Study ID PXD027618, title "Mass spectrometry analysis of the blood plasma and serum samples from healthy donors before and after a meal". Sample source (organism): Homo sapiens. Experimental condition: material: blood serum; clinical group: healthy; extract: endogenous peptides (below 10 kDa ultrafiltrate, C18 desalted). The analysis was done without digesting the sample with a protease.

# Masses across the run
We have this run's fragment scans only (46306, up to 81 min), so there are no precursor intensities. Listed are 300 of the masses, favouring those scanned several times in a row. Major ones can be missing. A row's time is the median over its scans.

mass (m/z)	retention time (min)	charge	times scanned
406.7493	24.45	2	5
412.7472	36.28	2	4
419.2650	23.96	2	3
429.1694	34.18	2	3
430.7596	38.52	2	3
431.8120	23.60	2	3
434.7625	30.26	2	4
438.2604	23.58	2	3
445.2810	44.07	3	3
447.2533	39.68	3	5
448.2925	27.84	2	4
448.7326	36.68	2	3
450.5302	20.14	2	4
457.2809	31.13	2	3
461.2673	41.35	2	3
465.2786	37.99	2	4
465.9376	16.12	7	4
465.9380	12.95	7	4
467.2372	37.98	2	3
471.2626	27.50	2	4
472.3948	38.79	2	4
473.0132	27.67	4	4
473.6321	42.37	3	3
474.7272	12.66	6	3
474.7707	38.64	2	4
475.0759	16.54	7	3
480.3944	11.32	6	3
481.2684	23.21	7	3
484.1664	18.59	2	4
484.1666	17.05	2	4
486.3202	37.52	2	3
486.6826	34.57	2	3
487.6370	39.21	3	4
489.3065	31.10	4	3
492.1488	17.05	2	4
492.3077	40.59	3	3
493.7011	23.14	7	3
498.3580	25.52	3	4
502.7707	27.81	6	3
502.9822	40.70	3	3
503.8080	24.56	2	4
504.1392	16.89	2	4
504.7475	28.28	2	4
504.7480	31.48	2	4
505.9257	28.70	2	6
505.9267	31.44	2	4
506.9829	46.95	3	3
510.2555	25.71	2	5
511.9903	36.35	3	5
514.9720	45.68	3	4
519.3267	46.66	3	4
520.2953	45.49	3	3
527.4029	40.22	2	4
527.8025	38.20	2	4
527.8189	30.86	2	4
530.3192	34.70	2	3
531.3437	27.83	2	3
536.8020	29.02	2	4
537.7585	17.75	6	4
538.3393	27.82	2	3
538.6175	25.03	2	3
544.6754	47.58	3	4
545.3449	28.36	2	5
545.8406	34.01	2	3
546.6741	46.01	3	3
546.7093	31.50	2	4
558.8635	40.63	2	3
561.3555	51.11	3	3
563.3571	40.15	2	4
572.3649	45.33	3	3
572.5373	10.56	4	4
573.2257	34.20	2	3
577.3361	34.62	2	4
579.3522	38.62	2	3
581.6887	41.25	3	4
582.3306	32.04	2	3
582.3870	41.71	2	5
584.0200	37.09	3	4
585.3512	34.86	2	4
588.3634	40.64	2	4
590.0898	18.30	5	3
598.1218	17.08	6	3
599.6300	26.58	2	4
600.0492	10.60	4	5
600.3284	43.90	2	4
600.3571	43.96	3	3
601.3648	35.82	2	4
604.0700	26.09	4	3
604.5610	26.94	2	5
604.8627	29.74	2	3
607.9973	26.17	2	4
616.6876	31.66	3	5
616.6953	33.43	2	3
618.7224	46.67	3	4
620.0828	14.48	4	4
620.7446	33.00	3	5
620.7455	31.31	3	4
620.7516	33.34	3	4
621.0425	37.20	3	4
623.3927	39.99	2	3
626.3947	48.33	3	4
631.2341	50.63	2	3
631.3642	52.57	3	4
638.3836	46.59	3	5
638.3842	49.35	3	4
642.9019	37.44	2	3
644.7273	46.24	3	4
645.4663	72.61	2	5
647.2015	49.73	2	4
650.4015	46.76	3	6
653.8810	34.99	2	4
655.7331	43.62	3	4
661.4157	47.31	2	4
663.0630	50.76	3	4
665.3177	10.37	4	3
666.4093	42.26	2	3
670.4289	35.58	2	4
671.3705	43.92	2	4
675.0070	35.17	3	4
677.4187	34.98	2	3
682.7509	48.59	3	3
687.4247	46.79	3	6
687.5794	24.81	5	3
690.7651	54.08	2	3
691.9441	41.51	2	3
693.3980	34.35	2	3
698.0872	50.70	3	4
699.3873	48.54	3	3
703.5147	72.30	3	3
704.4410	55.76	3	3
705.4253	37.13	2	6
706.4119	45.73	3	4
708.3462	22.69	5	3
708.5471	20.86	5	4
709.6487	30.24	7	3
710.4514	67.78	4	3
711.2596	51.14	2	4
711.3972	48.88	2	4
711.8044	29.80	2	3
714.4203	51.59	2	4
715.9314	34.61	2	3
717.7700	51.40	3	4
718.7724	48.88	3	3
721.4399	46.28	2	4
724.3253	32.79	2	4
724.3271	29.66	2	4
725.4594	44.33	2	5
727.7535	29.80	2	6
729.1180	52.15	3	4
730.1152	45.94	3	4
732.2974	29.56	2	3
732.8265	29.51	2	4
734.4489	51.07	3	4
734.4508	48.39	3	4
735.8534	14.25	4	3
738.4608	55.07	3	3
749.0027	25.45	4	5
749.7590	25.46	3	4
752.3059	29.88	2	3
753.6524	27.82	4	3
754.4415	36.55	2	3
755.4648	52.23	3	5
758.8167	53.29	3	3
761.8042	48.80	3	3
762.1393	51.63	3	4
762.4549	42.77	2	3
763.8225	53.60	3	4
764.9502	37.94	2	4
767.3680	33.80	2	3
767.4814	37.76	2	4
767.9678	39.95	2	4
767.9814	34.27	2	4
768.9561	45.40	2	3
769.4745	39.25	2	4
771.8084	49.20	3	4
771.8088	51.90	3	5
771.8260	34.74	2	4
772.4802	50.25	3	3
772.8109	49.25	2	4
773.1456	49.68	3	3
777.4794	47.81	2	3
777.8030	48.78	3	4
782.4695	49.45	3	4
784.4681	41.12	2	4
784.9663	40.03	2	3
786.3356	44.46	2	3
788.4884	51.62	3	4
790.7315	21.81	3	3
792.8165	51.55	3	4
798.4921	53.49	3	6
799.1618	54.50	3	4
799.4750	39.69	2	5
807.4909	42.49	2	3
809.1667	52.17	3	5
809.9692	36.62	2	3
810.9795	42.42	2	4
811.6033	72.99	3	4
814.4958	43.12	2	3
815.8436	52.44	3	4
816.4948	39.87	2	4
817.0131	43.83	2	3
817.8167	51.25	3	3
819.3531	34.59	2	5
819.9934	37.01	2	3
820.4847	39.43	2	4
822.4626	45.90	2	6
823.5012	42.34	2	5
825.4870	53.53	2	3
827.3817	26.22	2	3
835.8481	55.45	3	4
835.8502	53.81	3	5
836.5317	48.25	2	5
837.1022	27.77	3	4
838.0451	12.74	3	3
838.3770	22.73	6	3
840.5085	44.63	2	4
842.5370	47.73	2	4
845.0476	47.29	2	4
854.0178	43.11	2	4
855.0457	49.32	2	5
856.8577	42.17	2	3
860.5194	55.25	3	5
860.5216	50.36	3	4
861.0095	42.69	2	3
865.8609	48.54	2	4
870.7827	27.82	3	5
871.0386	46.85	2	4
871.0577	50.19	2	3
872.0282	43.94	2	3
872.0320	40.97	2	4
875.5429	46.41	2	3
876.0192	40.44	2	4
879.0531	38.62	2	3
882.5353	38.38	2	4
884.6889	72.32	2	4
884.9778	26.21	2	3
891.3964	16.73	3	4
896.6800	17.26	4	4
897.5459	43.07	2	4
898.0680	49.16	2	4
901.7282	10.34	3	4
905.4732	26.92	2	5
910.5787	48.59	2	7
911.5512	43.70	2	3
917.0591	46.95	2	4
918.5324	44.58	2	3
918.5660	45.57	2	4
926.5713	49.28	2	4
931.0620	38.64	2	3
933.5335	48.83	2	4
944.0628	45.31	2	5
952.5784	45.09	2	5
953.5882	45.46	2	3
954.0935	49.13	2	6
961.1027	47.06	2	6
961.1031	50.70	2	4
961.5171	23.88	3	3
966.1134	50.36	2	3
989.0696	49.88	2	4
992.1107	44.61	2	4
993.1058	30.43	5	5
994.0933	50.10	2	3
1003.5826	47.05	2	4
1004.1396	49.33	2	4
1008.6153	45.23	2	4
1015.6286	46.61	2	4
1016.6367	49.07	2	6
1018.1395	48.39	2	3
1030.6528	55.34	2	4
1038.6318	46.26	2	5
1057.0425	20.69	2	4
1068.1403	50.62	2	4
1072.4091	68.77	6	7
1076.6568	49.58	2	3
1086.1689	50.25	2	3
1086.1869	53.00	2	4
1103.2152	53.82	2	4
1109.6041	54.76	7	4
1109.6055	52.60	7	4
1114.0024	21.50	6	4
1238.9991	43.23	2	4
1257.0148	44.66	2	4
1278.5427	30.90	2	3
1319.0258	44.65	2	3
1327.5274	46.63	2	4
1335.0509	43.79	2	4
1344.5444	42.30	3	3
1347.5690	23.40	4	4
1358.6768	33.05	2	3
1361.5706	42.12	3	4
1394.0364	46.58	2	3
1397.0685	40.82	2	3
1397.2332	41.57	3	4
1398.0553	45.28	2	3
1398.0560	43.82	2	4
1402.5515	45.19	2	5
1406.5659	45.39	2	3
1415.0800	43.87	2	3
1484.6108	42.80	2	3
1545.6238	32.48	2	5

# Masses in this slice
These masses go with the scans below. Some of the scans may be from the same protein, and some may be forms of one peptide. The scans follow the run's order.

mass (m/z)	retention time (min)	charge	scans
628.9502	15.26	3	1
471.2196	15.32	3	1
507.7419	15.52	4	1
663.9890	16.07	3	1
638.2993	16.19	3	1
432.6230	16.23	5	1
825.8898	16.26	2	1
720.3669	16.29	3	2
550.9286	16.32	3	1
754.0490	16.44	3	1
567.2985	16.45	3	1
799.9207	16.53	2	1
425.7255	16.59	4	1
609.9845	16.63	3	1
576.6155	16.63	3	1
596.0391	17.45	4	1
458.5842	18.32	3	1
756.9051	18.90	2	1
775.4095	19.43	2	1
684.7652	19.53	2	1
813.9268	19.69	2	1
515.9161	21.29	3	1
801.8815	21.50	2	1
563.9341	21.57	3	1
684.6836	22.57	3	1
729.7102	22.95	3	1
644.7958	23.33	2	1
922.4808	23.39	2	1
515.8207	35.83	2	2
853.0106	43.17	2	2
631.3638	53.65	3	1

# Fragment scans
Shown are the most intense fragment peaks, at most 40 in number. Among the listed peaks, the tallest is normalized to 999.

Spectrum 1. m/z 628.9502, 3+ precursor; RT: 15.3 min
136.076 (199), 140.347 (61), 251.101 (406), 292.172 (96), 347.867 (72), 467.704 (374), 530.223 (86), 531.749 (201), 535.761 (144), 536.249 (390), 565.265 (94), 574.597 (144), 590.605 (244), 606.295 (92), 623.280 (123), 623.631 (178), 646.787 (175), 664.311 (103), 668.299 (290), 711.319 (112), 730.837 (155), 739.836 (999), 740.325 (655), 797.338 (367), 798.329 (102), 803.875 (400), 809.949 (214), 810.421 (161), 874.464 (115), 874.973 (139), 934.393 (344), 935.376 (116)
Labelled peaks:
- Y immonium, 136.076
- a2, 251.101
- y7²⁺, 467.704
- y8²⁺, 531.749
- b9-H2O²⁺, 535.761
- b9-NH3²⁺, 536.249
- y14³⁺, 590.605
- precursor-NH3³⁺, 623.280
- y10²⁺, 646.787
- y5, 668.299
- y11²⁺, 711.319
- y12-H2O²⁺, 730.837
- y12²⁺, 739.836
- y6, 797.338
- y6+i, 798.329
- y13²⁺, 803.875
- y7, 934.393
ID: DYKGETEKHESQRDY
Probability correct: 99%

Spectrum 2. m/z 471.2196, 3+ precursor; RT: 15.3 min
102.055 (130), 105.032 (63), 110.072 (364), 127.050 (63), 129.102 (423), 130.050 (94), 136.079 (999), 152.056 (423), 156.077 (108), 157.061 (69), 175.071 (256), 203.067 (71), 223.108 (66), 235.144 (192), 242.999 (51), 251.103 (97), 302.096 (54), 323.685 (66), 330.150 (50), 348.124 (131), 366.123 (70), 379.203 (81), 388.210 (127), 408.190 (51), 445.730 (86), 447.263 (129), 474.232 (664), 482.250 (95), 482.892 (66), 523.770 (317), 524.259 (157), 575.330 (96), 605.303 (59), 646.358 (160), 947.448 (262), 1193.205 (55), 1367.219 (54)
Labelled peaks:
- E immonium, 102.055
- a2, 175.071
- b2, 203.067
- SY-CO internal, 223.108
- SY internal, 251.103
- GDE internal, 302.096
- y6²⁺, 323.685
- b3-H2O, 348.124
- b3, 366.123
- y7-H2O²⁺, 379.203
- y7²⁺, 388.210
- y8²⁺, 445.730
- y4, 447.263
- y9²⁺, 474.232
- y10²⁺, 523.770
- y5, 575.330
- y11²⁺, 605.303
- y6, 646.358
- y9, 947.448
ID: DSYVGDEAQSKRG
Probability correct: 99%

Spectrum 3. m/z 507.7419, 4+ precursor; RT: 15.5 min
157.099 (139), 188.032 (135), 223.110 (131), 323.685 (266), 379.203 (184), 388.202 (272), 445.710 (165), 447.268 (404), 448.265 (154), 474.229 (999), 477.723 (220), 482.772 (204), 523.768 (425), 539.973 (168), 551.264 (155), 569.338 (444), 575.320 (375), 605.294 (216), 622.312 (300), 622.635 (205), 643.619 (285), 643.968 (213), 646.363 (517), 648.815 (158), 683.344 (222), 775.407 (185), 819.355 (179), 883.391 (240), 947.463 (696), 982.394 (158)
Against scan 2, the neutral mass is about 616.30 Da heavier. The peaks in common include that scan's y5, y6, y6²⁺, y7²⁺, y9, y9²⁺, y10²⁺ and y11²⁺. Shifted by that mass: scan 2's b2 to 819.355 (b8 here).
Labelled peaks:
- b2, 157.099
- y6²⁺, 323.685
- y7-H2O²⁺, 379.203
- y7²⁺, 388.202
- y8²⁺, 445.710
- y4, 447.268
- y4+i, 448.265
- y9²⁺, 474.229
- y10²⁺, 523.768
- y5, 575.320
- y11²⁺, 605.294
- y18³⁺, 643.619
- y6, 646.363
- y12²⁺, 648.815
- y7, 775.407
- b8, 819.355
- y9, 947.463
- b9, 982.394
ID: VGM[Oxidation]GQKDSYVGDEAQSKRG
Probability correct: 99%

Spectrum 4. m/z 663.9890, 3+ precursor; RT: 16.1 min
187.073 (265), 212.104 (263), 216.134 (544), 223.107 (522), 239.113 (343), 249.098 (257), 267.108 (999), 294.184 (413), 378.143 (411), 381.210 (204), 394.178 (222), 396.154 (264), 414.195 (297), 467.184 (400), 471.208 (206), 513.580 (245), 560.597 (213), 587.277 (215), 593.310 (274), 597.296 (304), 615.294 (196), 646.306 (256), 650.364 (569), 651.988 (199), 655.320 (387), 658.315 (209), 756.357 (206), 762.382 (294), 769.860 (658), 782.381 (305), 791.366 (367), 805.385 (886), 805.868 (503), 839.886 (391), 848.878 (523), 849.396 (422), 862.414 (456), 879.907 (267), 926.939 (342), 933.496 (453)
Labelled peaks:
- NP internal, 212.104
- SK internal, 216.134
- a2, 239.113
- b2-H2O, 249.098
- b2, 267.108
- y2, 294.184
- b3-H2O, 378.143
- y3, 381.210
- b3, 396.154
- PTTN internal, 414.195
- b4, 467.184
- y6-NH3, 646.306
- b12-H2O²⁺, 655.320
- precursor-NH3³⁺, 658.315
- y14²⁺, 762.382
- b14²⁺, 769.860
- b15²⁺, 805.385
- b16-H2O²⁺, 839.886
- b16²⁺, 848.878
- y16²⁺, 862.414
- y17²⁺, 926.939
ID: HEEAPGHRPTTNPNASKF
Probability correct: 90%

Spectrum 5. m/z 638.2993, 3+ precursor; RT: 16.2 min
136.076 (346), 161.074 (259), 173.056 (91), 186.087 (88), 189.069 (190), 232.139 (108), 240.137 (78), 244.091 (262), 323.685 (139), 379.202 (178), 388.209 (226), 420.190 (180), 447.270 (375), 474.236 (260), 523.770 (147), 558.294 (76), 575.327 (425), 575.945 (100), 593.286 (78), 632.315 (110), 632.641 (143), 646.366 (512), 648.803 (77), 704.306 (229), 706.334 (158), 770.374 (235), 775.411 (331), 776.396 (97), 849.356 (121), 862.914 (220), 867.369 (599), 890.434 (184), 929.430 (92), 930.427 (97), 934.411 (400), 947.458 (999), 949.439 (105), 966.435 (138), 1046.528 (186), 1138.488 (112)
Against scan 2, the neutral mass is about 501.24 Da heavier. Shared peaks include that scan's y4, y5, y6, y6²⁺, y7²⁺, y9, y9²⁺ and y10²⁺. Moved by the same mass: that scan's b2 to 704.306 (b7 here), b3 to 867.369 (b8 here).
Labelled peaks:
- Y immonium, 136.076
- a2, 161.074
- GD internal, 173.056
- GQ internal, 186.087
- b2, 189.069
- y2, 232.139
- y6²⁺, 323.685
- y7-H2O²⁺, 379.202
- y7²⁺, 388.209
- y4, 447.270
- y9²⁺, 474.236
- y10²⁺, 523.770
- y5-NH3, 558.294
- y5, 575.327
- y6, 646.366
- b7, 704.306
- y13²⁺, 706.334
- y14²⁺, 770.374
- y7, 775.411
- b8-H2O, 849.356
- y16²⁺, 862.914
- b8, 867.369
- y8, 890.434
- y9-NH3, 930.427
- y9, 947.458
- b9, 966.435
- y10, 1046.528
- b11, 1138.488
ID: GMGQKDSYVGDEAQSKRG
Probability correct: 99%

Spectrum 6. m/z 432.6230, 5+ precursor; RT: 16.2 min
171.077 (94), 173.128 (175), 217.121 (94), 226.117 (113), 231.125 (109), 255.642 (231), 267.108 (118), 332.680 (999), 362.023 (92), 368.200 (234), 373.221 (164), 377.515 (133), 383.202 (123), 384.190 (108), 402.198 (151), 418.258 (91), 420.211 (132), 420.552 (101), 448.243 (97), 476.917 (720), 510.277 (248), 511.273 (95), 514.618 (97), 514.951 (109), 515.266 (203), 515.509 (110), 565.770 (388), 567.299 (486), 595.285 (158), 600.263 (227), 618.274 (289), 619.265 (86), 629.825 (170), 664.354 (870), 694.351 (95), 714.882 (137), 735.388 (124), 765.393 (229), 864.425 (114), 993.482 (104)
Labelled peaks:
- y2, 217.121
- APG internal, 226.117
- y4²⁺, 255.642
- HE internal, 267.108
- y6²⁺, 332.680
- y7²⁺, 368.200
- y3, 373.221
- y10³⁺, 377.515
- b4-H2O, 384.190
- b4, 402.198
- y11³⁺, 420.211
- y11³⁺+i, 420.552
- PGHR internal, 448.243
- y13³⁺, 476.917
- y4, 510.277
- y4+i, 511.273
- y14³⁺, 514.618
- y14³⁺+i, 514.951
- y10²⁺, 565.770
- y5, 567.299
- b6-H2O, 600.263
- b6, 618.274
- y11²⁺, 629.825
- y6, 664.354
- y13²⁺, 714.882
- y7, 735.388
- y8, 864.425
- y9, 993.482
ID: TDKGESLGIKHEEAPGHRPT
Probability correct: 99%

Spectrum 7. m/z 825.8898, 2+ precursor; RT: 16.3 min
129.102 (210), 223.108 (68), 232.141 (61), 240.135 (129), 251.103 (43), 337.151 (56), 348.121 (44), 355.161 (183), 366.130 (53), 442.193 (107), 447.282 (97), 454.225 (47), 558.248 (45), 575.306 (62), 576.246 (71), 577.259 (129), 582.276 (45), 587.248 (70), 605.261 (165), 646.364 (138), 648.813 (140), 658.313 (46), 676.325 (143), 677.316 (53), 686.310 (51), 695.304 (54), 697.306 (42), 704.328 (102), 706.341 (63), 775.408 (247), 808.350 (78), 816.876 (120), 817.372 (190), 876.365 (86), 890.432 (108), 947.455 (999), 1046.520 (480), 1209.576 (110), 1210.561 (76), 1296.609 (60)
Against scan 2, this peptide measures about 239.13 Da heavier. The peaks in common include that scan's y6 and y9. Moved by the same mass: scan 2's b2 to 442.193 (b4 here), b3 to 605.261 (b5 here).
Labelled peaks:
- b2-NH3, 223.108
- y2, 232.141
- b2, 240.135
- SY internal, 251.103
- b3-H2O, 337.151
- DSY-H2O internal, 348.121
- b3, 355.161
- DSY internal, 366.130
- b4, 442.193
- a5, 577.259
- b5-H2O, 587.248
- b5, 605.261
- y6, 646.364
- y12²⁺, 648.813
- a6, 676.325
- b6-H2O, 686.310
- b6, 704.328
- y7, 775.408
- precursor-H2O²⁺, 816.876
- precursor-NH3²⁺, 817.372
- b8, 876.365
- y8, 890.432
- y9, 947.455
- y10, 1046.520
- y11, 1209.576
- y11+i, 1210.561
- y12, 1296.609
ID: [Gln->pyro-Glu]-QKDSYVGDEAQSKRG
Probability correct: 99%

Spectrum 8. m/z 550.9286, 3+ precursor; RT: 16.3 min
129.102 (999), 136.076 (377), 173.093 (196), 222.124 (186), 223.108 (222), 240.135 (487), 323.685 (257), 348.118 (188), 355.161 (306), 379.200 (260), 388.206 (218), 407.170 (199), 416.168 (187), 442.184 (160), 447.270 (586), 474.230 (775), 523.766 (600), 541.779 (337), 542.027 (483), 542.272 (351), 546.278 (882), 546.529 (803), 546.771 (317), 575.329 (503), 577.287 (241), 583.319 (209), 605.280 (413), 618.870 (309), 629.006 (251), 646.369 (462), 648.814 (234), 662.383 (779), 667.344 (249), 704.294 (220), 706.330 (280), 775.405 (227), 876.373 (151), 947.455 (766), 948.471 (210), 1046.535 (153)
Same neutral mass as scan 7, in a different charge state and at about the same time. The peaks in common include that scan's b2, b3, b8, y6, y7, y9, y10 and y12²⁺.
Labelled peaks:
- Y immonium, 136.076
- b2-H2O, 222.124
- b2-NH3, 223.108
- b2, 240.135
- y6²⁺, 323.685
- b3, 355.161
- y7-H2O²⁺, 379.200
- y7²⁺, 388.206
- y4, 447.270
- y9²⁺, 474.230
- y10²⁺, 523.766
- y5, 575.329
- y6, 646.369
- y12²⁺, 648.814
- y13²⁺, 706.330
- y7, 775.405
- b8, 876.373
- y9, 947.455
- y9+i, 948.471
- y10, 1046.535
ID: [Gln->pyro-Glu]-QKDSYVGDEAQSKRG
Probability correct: 99%

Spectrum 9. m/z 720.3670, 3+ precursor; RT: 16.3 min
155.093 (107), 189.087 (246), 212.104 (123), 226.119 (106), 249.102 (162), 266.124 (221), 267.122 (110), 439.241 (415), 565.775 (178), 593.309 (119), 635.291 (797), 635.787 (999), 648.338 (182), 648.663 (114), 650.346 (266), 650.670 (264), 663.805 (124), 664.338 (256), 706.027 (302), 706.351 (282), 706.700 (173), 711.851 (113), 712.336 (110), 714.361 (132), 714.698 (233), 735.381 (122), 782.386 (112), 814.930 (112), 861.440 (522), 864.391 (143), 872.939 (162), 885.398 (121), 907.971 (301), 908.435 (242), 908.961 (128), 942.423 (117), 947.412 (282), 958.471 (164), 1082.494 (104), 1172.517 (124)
Same neutral mass as scan 6, in a different charge state and at about the same time. Recurring here: scan 6's y6, y7 and y10²⁺.
Labelled peaks:
- a2, 189.087
- APG internal, 226.119
- b5²⁺, 266.124
- y10²⁺, 565.775
- b12²⁺, 648.338
- y6, 664.338
- y13-NH3²⁺, 706.351
- precursor-H2O³⁺, 714.361
- precursor-NH3³⁺, 714.698
- y7, 735.381
- y15²⁺, 814.930
- b17-NH3²⁺, 885.398
- y17²⁺, 907.971
ID: TDKGESLGIKHEEAPGHRPT
Probability correct: 90%

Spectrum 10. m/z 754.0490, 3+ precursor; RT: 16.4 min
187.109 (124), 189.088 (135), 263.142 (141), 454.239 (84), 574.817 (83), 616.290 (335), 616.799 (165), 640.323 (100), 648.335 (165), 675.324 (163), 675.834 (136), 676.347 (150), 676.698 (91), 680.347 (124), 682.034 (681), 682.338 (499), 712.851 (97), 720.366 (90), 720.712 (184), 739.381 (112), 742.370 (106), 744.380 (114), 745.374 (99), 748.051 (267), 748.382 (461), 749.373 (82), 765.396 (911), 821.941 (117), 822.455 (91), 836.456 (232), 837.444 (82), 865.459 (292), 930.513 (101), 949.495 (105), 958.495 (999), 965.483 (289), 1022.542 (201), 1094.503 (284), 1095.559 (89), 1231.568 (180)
Against scan 9, this peptide measures about 101.05 Da heavier. The peaks in common include that scan's b12²⁺. Moved by the same mass, divided by the ion's charge: scan 9's y6 to 765.396 (y7 here), y10²⁺ to 616.290 (y11²⁺ here), y15²⁺ to 865.459 (y16²⁺ here), y17²⁺ to 958.495 (y18²⁺ here).
Labelled peaks:
- a2, 189.088
- b11-H2O²⁺, 574.817
- y11²⁺, 616.290
- y11²⁺+i, 616.799
- b12²⁺, 648.335
- y12²⁺, 680.347
- y19³⁺, 682.034
- b13²⁺, 712.851
- y20³⁺, 720.366
- y20³⁺+i, 720.712
- b14-H2O²⁺, 739.381
- precursor-H2O³⁺, 748.051
- b14²⁺, 748.382
- y7, 765.396
- y15²⁺, 821.941
- y15²⁺+i, 822.455
- y8, 836.456
- y16²⁺, 865.459
- y18-H2O²⁺, 949.495
- y18²⁺, 958.495
- y9, 965.483
- y19²⁺, 1022.542
- y10, 1094.503
- y11, 1231.568
ID: TDKGESLGIKHEEAPGHRPTT
Probability correct: 99%

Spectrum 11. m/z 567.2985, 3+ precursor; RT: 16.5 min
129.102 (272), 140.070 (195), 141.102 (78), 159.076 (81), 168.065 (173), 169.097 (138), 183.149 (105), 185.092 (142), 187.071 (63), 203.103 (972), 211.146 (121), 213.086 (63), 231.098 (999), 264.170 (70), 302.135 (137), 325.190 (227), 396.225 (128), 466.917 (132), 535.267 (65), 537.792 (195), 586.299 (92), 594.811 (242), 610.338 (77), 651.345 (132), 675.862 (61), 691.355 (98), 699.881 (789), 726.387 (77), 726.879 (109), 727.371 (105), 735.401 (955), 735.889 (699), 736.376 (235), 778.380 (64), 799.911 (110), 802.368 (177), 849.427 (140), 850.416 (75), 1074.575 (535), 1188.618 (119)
Labelled peaks:
- AP-CO internal, 141.102
- AP internal, 169.097
- PL-CO internal, 183.149
- a2, 203.103
- PL internal, 211.146
- b2-H2O, 213.086
- b2, 231.098
- b3, 302.135
- PLN internal, 325.190
- APLN internal, 396.225
- y12³⁺, 466.917
- y9²⁺, 537.792
- y10-NH3²⁺, 586.299
- y10²⁺, 594.811
- y12²⁺, 699.881
- y13-H2O²⁺, 726.387
- y13-NH3²⁺, 726.879
- y13-NH3²⁺+i, 727.371
- y13²⁺, 735.401
- y7, 849.427
- y7+i, 850.416
- y9, 1074.575
- y10, 1188.618
ID: TEAPLNPKANREKMT
Probability correct: 99%

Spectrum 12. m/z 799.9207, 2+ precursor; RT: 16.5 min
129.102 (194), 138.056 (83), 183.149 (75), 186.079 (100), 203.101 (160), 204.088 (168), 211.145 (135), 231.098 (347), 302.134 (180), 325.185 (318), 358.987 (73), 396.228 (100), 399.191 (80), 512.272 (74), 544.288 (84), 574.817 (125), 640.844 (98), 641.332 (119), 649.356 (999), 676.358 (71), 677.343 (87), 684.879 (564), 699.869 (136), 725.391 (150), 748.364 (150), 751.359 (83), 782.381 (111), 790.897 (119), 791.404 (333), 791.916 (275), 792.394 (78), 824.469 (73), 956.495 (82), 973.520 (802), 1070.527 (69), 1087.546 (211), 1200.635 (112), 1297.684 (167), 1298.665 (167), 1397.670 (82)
Compared with scan 11, this peptide measures about 101.05 Da lighter. Shared peaks include that scan's b2 and b3. Shifted by that mass, divided by the ion's charge: scan 11's y7 to 748.364 (y6 here), y9 to 973.520 (y8 here), y10²⁺ to 544.288 (y9²⁺ here), y12²⁺ to 649.356 (y11²⁺ here), y13²⁺ to 684.879 (y12²⁺ here).
Labelled peaks:
- PL-CO internal, 183.149
- a2, 203.101
- PL internal, 211.145
- b2, 231.098
- b3, 302.134
- PLN internal, 325.185
- APLN internal, 396.228
- b4, 399.191
- b5, 512.272
- y9²⁺, 544.288
- y11-NH3²⁺, 640.844
- y11²⁺, 649.356
- y12-NH3²⁺, 676.358
- y5, 677.343
- y12²⁺, 684.879
- b13²⁺, 725.391
- y6, 748.364
- precursor-H2O²⁺, 790.897
- precursor-NH3²⁺, 791.404
- precursor-NH3²⁺+i, 791.916
- y8-NH3, 956.495
- y8, 973.520
- y9-NH3, 1070.527
- y9, 1087.546
- y10, 1200.635
- y11, 1297.684
ID: TEAPLNPKANREKM
Probability correct: 99%

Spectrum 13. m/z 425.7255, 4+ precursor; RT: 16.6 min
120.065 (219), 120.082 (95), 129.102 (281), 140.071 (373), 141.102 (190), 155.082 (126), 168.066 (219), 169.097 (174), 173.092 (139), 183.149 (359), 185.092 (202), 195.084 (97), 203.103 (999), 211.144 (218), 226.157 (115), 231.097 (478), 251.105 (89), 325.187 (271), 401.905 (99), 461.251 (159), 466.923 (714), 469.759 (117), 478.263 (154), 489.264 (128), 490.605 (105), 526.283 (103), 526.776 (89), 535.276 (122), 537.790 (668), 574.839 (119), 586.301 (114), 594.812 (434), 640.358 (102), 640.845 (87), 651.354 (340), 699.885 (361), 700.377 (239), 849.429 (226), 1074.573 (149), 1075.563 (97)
Same neutral mass as scan 11, at another charge and at about the same time. Recurring here: scan 11's b2, y7, y9, y9²⁺, y10²⁺, y12²⁺ and y12³⁺.
Labelled peaks:
- y1, 120.065
- AP-CO internal, 141.102
- AP internal, 169.097
- PL-CO internal, 183.149
- a2, 203.103
- PL internal, 211.144
- PK internal, 226.157
- b2, 231.097
- y2, 251.105
- PLN internal, 325.187
- y12³⁺, 466.923
- y8²⁺, 489.264
- y13³⁺, 490.605
- y9²⁺, 537.790
- y10-NH3²⁺, 586.301
- y10²⁺, 594.812
- y11²⁺, 651.354
- y12²⁺, 699.885
- y12²⁺+i, 700.377
- y7, 849.429
- y9, 1074.573
- y9+i, 1075.563
ID: TEAPLNPKANREKMT
Probability correct: 99%

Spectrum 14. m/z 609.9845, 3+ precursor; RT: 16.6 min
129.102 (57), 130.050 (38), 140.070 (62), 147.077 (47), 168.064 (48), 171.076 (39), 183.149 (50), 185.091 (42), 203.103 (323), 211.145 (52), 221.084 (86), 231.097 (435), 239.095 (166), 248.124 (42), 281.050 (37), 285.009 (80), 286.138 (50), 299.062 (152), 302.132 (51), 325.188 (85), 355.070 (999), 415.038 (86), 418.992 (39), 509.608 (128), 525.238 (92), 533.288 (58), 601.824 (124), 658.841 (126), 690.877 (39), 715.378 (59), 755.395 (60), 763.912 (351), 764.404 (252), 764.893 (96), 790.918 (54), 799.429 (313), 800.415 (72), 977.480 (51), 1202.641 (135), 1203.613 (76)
Compared with scan 11, this peptide measures about 128.06 Da heavier. The peaks in common include that scan's b2 and b3. Moved by the same mass, divided by the ion's charge: scan 11's y7 to 977.480 (y8 here), y9 to 1202.641 (y10 here), y9²⁺ to 601.824 (y10²⁺ here), y10²⁺ to 658.841 (y11²⁺ here), y12²⁺ to 763.912 (y13²⁺ here).
Labelled peaks:
- y1-NH3, 130.050
- y1, 147.077
- PL-CO internal, 183.149
- a2, 203.103
- PL internal, 211.145
- b2, 231.097
- y2, 248.124
- b3, 302.132
- PLN internal, 325.188
- y13³⁺, 509.608
- y14³⁺, 533.288
- y10²⁺, 601.824
- y11²⁺, 658.841
- y12²⁺, 715.378
- y13-NH3²⁺, 755.395
- y13²⁺, 763.912
- y13²⁺+i, 764.404
- y13²⁺+2i, 764.893
- b14²⁺, 790.918
- y14²⁺, 799.429
- y8, 977.480
- y10, 1202.641
ID: TEAPLNPKANREKMTQ
Probability correct: 99%

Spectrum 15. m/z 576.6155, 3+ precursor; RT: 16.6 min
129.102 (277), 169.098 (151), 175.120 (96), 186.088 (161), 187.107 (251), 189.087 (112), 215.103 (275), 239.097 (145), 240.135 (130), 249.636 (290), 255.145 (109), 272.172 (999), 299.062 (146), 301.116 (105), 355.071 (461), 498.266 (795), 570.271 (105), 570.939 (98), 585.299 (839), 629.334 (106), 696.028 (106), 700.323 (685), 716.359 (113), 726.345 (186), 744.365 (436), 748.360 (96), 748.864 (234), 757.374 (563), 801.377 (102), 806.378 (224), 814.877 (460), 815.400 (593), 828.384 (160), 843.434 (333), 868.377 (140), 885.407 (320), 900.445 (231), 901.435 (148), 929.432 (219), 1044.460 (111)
Labelled peaks:
- y1, 175.120
- GQ internal, 186.088
- a2, 187.107
- b2, 215.103
- y4²⁺, 249.636
- y2-NH3, 255.145
- y2, 272.172
- GQD internal, 301.116
- y4, 498.266
- precursor-NH3³⁺, 570.939
- y5, 585.299
- y6, 700.323
- a7, 716.359
- b7-H2O, 726.345
- b7, 744.365
- y14-H2O²⁺, 748.360
- y14-NH3²⁺, 748.864
- y14²⁺, 757.374
- y15-NH3²⁺, 806.378
- y15²⁺, 814.877
- y7, 828.384
- b8, 843.434
- y8-NH3, 868.377
- y8, 885.407
- b9, 900.445
- b9+i, 901.435
ID: VDTNRASVGQDSPEPR
Probability correct: 99%

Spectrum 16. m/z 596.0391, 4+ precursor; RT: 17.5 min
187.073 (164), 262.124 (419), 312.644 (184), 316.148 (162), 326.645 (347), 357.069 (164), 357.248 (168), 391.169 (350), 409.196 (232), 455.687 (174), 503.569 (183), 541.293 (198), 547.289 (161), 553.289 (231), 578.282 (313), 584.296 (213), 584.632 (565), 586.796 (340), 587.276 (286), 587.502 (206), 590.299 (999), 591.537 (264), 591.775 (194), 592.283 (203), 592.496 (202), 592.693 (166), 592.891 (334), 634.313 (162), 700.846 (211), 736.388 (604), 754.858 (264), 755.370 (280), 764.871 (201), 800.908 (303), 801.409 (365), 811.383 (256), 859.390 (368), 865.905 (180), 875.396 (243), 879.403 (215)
Labelled peaks:
- b4²⁺, 262.124
- b5²⁺, 326.645
- y3, 357.248
- b6²⁺, 391.169
- b3, 409.196
- b7²⁺, 455.687
- precursor-H2O⁴⁺, 591.537
- precursor-NH3⁴⁺, 591.775
- y13²⁺, 736.388
- y14²⁺, 800.908
- y14²⁺+i, 801.409
- b15-H2O²⁺, 875.396
ID: RDHNEEEGEETGLRDEKPIK
Probability correct: 90%

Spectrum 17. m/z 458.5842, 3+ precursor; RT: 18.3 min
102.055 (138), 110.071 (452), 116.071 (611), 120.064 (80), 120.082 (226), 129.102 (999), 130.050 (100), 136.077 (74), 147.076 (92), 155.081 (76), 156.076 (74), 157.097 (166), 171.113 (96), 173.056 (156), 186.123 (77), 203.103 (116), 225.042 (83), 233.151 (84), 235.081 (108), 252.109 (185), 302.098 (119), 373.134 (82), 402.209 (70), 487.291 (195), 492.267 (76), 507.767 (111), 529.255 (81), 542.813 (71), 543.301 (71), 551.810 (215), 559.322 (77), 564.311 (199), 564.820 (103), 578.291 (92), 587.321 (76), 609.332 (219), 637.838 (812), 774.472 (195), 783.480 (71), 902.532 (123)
Labelled peaks:
- y1-H2O, 102.055
- y1, 120.064
- a2, 129.102
- b2, 157.097
- GI internal, 171.113
- GD internal, 173.056
- y2, 233.151
- GDE internal, 302.098
- GDEA internal, 373.134
- y9²⁺, 487.291
- y10-H2O²⁺, 542.813
- y10-NH3²⁺, 543.301
- y10²⁺, 551.810
- y11²⁺, 609.332
- y12²⁺, 637.838
- y7, 774.472
- y8, 902.532
ID: VGDEAQSKRGILT
Probability correct: 99%

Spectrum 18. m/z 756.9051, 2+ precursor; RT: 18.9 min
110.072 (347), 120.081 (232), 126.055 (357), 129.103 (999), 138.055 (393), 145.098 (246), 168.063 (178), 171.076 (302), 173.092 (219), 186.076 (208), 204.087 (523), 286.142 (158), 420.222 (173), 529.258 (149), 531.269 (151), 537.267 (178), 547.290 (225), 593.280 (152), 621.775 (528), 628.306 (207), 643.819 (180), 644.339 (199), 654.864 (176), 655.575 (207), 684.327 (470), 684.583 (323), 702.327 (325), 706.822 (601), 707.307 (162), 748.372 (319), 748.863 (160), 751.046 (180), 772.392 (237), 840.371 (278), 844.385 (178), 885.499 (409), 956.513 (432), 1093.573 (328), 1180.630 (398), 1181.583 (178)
Labelled peaks:
- H immonium, 110.072
- F immonium, 120.081
- y2-NH3, 286.142
- b4, 420.222
- y4, 531.269
- y9²⁺, 547.290
- b6, 628.306
- y5, 644.339
- y11²⁺, 654.864
- precursor-NH3²⁺, 748.372
- precursor-NH3²⁺+i, 748.863
- y6, 772.392
- y7, 885.499
- y8, 956.513
- y9, 1093.573
- y10, 1180.630
ID: GFKSHALQLNNRQ
Probability correct: 99%

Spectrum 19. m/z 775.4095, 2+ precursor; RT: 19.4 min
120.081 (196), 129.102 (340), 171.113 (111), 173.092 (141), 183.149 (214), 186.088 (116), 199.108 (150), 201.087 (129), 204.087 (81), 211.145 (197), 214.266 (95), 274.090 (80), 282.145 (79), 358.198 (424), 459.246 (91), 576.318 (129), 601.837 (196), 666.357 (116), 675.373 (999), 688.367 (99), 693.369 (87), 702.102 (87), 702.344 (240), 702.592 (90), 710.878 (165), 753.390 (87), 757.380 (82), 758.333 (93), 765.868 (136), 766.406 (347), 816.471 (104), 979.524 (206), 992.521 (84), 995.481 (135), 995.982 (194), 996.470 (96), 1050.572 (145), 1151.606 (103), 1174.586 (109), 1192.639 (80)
Labelled peaks:
- PT-CO internal, 171.113
- a2, 173.092
- PI-CO internal, 183.149
- PT internal, 199.108
- b2, 201.087
- PI internal, 211.145
- y3, 358.198
- y4, 459.246
- y10²⁺, 576.318
- y12-H2O²⁺, 666.357
- y12²⁺, 675.373
- y6, 688.367
- b13-NH3²⁺, 693.369
- y13-NH3²⁺, 702.344
- y13²⁺, 710.878
- precursor-H2O²⁺, 766.406
- y7, 816.471
- y8, 979.524
- y9, 1050.572
- y10, 1151.606
- b11-H2O, 1174.586
- b11, 1192.639
ID: EAPTTAYKKTTPIE
Probability correct: 99%

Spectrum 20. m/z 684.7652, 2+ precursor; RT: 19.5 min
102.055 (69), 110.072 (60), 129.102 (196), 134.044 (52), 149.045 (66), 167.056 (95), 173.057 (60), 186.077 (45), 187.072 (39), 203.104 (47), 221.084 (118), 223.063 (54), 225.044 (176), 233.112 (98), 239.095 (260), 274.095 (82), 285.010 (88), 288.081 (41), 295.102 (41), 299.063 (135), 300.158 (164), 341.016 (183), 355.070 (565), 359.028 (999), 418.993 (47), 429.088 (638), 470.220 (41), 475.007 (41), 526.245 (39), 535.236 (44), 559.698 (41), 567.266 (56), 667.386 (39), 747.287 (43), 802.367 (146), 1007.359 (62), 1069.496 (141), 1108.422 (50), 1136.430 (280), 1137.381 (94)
Labelled peaks:
- E immonium, 102.055
- y1, 134.044
- b2, 173.057
- y2, 233.112
- b3, 288.081
- b10-H2O²⁺, 559.698
- b7, 747.287
- b9, 1007.359
ID: GDDDTSRMEEVD
Probability correct: 90%

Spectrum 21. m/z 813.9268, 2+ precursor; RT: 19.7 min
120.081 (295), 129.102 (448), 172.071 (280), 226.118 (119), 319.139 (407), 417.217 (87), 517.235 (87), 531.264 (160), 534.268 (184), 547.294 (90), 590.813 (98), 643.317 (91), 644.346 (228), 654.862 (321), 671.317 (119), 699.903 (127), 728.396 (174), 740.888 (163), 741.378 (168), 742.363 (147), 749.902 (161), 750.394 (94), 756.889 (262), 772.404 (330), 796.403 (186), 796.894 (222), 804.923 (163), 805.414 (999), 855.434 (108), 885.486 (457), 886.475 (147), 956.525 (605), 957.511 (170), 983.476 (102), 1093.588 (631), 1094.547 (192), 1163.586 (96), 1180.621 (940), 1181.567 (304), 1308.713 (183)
Relative to scan 18, this peptide measures about 114.04 Da heavier. Recurring here: scan 18's y5, y6, y7, y8, y9, y9²⁺, y10 and y11²⁺. Shifted by that mass: scan 18's b4 to 534.268 (b5 here), b6 to 742.363 (b7 here).
Labelled peaks:
- F immonium, 120.081
- b2, 172.071
- b3, 319.139
- y3, 417.217
- b5-NH3, 517.235
- y4, 531.264
- b5, 534.268
- y9²⁺, 547.294
- y10²⁺, 590.813
- y5, 644.346
- y11²⁺, 654.862
- b6, 671.317
- y12²⁺, 728.396
- b13²⁺, 740.888
- b13²⁺+i, 741.378
- b7, 742.363
- y13²⁺, 756.889
- y6, 772.404
- precursor-H2O²⁺, 804.923
- precursor-NH3²⁺, 805.414
- b8, 855.434
- y7, 885.486
- y7+i, 886.475
- y8, 956.525
- y9, 1093.588
- y10-NH3, 1163.586
- y10, 1180.621
- y11, 1308.713
ID: NGFKSHALQLNNRQ
Probability correct: 99%

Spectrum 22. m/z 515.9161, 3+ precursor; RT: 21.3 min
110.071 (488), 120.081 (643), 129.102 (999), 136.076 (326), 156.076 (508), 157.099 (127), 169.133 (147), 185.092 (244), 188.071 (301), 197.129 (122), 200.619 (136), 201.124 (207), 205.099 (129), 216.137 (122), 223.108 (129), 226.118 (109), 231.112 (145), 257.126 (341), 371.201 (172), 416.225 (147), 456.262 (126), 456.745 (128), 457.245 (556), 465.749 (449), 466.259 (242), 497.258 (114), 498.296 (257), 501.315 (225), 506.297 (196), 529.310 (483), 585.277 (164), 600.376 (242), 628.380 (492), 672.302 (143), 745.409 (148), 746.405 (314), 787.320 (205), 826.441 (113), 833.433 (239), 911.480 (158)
Labelled peaks:
- H immonium, 110.071
- y1, 156.076
- y2, 257.126
- b7-H2O²⁺, 371.201
- b4, 416.225
- a5, 501.315
- b5, 529.310
- y6, 585.277
- a6, 600.376
- b6, 628.380
- y7, 672.302
- y8, 787.320
ID: RTTGIVMDSGDGVTH
Probability correct: 99%

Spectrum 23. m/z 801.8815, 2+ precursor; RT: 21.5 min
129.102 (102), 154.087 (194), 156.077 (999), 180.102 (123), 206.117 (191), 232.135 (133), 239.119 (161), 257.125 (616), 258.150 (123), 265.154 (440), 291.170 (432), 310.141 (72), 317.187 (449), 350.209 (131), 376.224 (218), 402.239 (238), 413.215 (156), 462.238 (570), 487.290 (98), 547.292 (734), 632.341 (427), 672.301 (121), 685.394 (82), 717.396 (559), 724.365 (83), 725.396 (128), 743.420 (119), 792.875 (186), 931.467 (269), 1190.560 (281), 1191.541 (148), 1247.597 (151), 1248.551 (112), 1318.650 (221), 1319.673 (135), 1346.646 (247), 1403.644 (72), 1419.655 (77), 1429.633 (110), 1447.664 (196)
Compared with scan 22, this peptide measures about 57.02 Da heavier. Shared peaks include scan 22's y1, y2 and y7. Moved by the same mass: scan 22's b6 to 685.394 (b7 here).
Labelled peaks:
- y1, 156.077
- y2-H2O, 239.119
- y2, 257.125
- y4, 413.215
- y7, 672.301
- b7, 685.394
- b15²⁺, 724.365
- precursor-H2O²⁺, 792.875
- b9, 931.467
- b12, 1190.560
- b13, 1247.597
- a14, 1318.650
- a14+i, 1319.673
- b14, 1346.646
- b15-H2O, 1429.633
- b15, 1447.664
ID: GRTTGIVMDSGDGVTH
Probability correct: 90%

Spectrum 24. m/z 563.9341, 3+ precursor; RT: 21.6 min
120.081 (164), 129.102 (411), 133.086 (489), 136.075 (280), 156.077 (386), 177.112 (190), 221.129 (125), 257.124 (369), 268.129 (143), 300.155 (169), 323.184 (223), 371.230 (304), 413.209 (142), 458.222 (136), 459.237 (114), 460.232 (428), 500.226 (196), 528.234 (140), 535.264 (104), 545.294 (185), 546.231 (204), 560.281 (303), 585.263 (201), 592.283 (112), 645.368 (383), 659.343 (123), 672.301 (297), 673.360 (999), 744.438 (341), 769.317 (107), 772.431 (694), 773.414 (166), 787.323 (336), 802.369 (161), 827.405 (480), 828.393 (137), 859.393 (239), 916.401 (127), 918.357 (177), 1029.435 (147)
Against scan 23, this peptide measures about 87.03 Da heavier. Shared peaks include that scan's y1, y2, y4 and y7. Moved by the same mass: scan 23's b7 to 772.431 (b8 here).
Labelled peaks:
- y1, 156.077
- y2, 257.124
- TGIV internal, 371.230
- y4, 413.209
- y5, 528.234
- b6, 560.281
- y6, 585.263
- a7, 645.368
- y7, 672.301
- b7, 673.360
- a8, 744.438
- y8-H2O, 769.317
- b8, 772.431
- y8, 787.323
- y9, 918.357
ID: SGRTTGIVMDSGDGVTH
Probability correct: 99%

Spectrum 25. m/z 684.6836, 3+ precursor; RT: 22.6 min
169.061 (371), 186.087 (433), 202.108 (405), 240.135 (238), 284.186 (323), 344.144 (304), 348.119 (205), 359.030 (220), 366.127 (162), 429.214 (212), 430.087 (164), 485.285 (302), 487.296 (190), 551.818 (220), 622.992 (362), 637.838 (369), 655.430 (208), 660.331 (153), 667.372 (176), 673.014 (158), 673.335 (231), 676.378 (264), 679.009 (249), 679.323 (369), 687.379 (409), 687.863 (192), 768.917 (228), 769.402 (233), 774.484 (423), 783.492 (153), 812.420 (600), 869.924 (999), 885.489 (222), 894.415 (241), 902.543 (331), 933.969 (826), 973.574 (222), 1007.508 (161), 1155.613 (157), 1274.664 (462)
Relative to scan 17, this peptide measures about 678.30 Da heavier. The peaks in common include that scan's y7, y8, y9²⁺, y10²⁺ and y12²⁺.
Labelled peaks:
- b2-NH3, 169.061
- b2, 186.087
- DSY-H2O internal, 348.119
- DSY internal, 366.127
- b4, 429.214
- y9²⁺, 487.296
- y10²⁺, 551.818
- y17³⁺, 622.992
- y12²⁺, 637.838
- precursor-NH3³⁺, 679.009
- b6, 679.323
- y13²⁺, 687.379
- y14²⁺, 768.917
- y7, 774.484
- y15²⁺, 812.420
- y16²⁺, 869.924
- y8-NH3, 885.489
- y8, 902.543
- y17²⁺, 933.969
- y9, 973.574
- y12, 1274.664
ID: GQKDSYVGDEAQSKRGILT
Probability correct: 99%

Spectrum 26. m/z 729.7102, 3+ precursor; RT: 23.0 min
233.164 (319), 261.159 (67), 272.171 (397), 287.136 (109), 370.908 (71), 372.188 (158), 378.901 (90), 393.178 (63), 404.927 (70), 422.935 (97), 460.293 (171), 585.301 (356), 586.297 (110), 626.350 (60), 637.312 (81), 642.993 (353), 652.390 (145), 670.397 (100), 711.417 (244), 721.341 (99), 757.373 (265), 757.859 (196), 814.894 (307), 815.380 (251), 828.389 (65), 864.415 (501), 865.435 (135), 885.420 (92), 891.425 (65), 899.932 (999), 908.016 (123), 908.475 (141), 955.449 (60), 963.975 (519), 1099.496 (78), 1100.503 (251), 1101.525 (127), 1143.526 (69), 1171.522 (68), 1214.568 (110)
Relative to scan 15, this peptide measures about 459.28 Da heavier. The peaks in common include that scan's y2, y5, y7, y8, y14²⁺ and y15²⁺.
Labelled peaks:
- a2, 233.164
- b2, 261.159
- y2, 272.171
- SVGQ internal, 372.188
- b4, 460.293
- y5, 585.301
- y5+i, 586.297
- y18³⁺, 642.993
- y14²⁺, 757.373
- y15²⁺, 814.894
- y7, 828.389
- y16²⁺, 864.415
- y8, 885.420
- y17-NH3²⁺, 891.425
- y17²⁺, 899.932
- y18-NH3²⁺, 955.449
- y18²⁺, 963.975
ID: FLKAVDTNRASVGQDSPEPR
Probability correct: 90%

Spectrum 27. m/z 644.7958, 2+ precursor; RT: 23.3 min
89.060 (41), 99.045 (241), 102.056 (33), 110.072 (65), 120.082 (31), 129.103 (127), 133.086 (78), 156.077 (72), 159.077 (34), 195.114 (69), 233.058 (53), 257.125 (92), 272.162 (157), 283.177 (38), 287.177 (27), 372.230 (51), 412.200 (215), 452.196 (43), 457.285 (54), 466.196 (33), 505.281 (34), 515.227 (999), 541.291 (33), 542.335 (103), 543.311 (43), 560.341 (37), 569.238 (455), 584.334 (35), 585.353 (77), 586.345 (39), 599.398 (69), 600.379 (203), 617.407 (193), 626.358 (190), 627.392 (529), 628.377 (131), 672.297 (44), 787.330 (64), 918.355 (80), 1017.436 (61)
Relative to scan 22, this peptide measures about 257.15 Da lighter. The peaks in common include that scan's y1, y2, y7 and y8. Moved by the same mass: scan 22's b4 to 159.077 (b2 here), b5 to 272.162 (b3 here).
Labelled peaks:
- H immonium, 110.072
- y1, 156.077
- b2, 159.077
- y2, 257.125
- b3, 272.162
- y7, 672.297
- y8, 787.330
- y10, 1017.436
ID: TGIVMDSGDGVTH
Probability correct: 90%

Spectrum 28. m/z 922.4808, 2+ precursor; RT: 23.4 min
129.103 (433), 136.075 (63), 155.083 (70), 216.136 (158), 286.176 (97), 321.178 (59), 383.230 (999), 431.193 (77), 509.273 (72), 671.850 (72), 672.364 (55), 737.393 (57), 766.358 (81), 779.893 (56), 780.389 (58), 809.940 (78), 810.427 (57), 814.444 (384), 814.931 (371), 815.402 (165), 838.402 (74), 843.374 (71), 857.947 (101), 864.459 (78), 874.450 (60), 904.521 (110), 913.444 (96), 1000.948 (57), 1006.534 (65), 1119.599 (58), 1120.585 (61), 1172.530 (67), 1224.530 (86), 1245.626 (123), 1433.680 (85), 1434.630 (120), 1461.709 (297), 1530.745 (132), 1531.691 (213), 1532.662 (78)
Labelled peaks:
- y3, 286.176
- y4, 383.230
- PPEGK internal, 509.273
- b15²⁺, 779.893
- b15²⁺+i, 780.389
- a8, 810.427
- y16²⁺, 814.444
- y16²⁺+i, 814.931
- b8, 838.402
- y17²⁺, 857.947
- precursor-H2O²⁺, 913.444
- y10, 1006.534
- y11, 1119.599
- y11+i, 1120.585
- b14, 1461.709
ID: [Acetyl]-SSPPEGKLETKAGHPPAV
Probability correct: 90%

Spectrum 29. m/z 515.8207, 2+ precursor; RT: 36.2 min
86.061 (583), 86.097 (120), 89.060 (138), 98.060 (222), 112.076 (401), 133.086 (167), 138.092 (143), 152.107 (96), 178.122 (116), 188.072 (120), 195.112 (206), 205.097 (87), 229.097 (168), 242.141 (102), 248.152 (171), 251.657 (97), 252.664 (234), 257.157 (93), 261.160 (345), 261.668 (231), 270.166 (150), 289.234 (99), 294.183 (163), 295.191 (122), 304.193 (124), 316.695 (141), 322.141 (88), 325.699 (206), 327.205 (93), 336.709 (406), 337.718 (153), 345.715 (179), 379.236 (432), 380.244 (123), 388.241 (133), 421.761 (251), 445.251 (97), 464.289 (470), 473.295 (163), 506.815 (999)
Labelled peaks: no assignments
ID: unidentified

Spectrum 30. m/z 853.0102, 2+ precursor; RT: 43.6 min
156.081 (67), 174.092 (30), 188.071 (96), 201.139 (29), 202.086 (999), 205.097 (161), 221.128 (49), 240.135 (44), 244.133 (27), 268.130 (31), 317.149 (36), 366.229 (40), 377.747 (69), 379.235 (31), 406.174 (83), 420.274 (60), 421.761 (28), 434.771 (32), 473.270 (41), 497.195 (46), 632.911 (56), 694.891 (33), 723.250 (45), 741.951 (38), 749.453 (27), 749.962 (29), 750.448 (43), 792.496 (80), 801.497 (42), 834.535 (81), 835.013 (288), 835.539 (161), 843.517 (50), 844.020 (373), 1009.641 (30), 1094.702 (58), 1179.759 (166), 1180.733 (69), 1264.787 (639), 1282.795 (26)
Labelled peaks: no assignments
ID: no reliable match

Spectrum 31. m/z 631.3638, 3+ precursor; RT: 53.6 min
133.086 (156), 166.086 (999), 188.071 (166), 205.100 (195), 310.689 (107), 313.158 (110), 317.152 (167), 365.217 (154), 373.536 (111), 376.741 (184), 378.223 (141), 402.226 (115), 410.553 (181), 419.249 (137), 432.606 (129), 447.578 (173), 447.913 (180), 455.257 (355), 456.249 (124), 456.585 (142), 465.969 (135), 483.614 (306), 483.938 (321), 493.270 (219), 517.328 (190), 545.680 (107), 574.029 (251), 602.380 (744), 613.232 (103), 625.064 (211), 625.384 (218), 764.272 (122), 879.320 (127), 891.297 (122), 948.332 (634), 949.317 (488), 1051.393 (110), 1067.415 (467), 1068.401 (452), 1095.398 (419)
Labelled peaks: no assignments
ID: none found

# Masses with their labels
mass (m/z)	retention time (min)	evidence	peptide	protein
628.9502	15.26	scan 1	DYKGETEKHESQRDY	HCLS1
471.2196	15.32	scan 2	DSYVGDEAQSKRG	ACTG1 (or a close relative)
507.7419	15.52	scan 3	VGM[Oxidation]GQKDSYVGDEAQSKRG	ACTG1 (or a close relative)
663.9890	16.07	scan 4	HEEAPGHRPTTNPNASKF	CSRP1
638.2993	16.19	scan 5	GMGQKDSYVGDEAQSKRG	ACTG1 (or a close relative)
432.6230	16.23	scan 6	TDKGESLGIKHEEAPGHRPT	CSRP1
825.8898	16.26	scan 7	[Gln->pyro-Glu]-QKDSYVGDEAQSKRG	ACTG1 (or a close relative)
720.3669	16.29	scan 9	TDKGESLGIKHEEAPGHRPT	CSRP1
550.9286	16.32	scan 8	[Gln->pyro-Glu]-QKDSYVGDEAQSKRG	ACTG1 (or a close relative)
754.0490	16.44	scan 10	TDKGESLGIKHEEAPGHRPTT	CSRP1
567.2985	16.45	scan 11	TEAPLNPKANREKMT	ACTG1 (or a close relative)
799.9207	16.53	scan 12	TEAPLNPKANREKM	ACTG1 (or a close relative)
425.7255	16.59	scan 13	TEAPLNPKANREKMT	ACTG1 (or a close relative)
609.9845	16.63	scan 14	TEAPLNPKANREKMTQ	ACTG1 (or a close relative)
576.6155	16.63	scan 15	VDTNRASVGQDSPEPR	PLXDC2
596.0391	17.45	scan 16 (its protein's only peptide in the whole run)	RDHNEEEGEETGLRDEKPIK	LRRFIP1 (rests on one peptide)
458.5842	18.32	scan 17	VGDEAQSKRGILT	ACTG1 (or a close relative)
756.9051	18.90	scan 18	GFKSHALQLNNRQ	C4A (or a close relative)
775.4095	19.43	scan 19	EAPTTAYKKTTPIE	HCLS1
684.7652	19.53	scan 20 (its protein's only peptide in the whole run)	GDDDTSRMEEVD	HSP90AA1 (rests on one peptide)
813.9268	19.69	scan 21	NGFKSHALQLNNRQ	C4A (or a close relative)
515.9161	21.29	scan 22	RTTGIVMDSGDGVTH	ACTG1 (or a close relative)
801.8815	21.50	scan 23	GRTTGIVMDSGDGVTH	ACTG1 (or a close relative)
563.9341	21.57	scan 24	SGRTTGIVMDSGDGVTH	ACTG1 (or a close relative)
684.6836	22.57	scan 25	GQKDSYVGDEAQSKRGILT	ACTG1 (or a close relative)
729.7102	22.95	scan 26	FLKAVDTNRASVGQDSPEPR	PLXDC2
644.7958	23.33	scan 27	TGIVMDSGDGVTH	ACTG1 (or a close relative)
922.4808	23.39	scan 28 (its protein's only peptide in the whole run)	[Acetyl]-SSPPEGKLETKAGHPPAV	DAP (rests on one peptide)
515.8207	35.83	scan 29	unlabelled	-
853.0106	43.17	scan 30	unlabelled	-
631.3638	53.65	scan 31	unlabelled	-

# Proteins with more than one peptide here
- Scans 1 and 19: 2 peptides of Hematopoietic lineage cell-specific protein (HCLS1, P14317). These scans cover residues 176-190 and 216-229 of its 486 residues.
- Scans 2, 3, 5, 7, 8, 11, 12, 13, 14, 17, 22, 23, 24, 25 and 27: 13 peptides of Actin, cytoplasmic 2 (ACTG1, P63261). These scans cover residues 45-66, 106-121 and 145-161 of its 375 residues. Each could also come from a close relative.
- Scans 4, 6, 9 and 10: 3 peptides of Cysteine and glycine-rich protein 1 (CSRP1, P21291). These scans cover residues 82-109 of its 193 residues.
- Scans 15 and 26: 2 peptides of Plexin domain-containing protein 2 (PLXDC2, Q6UX71). These scans cover residues 71-90 of its 529 residues.
- Scans 18 and 21: 2 peptides of Complement C4-A (C4A, P0C0L4). These scans cover residues 1337-1350 of its 1744 residues. Each could also come from a close relative.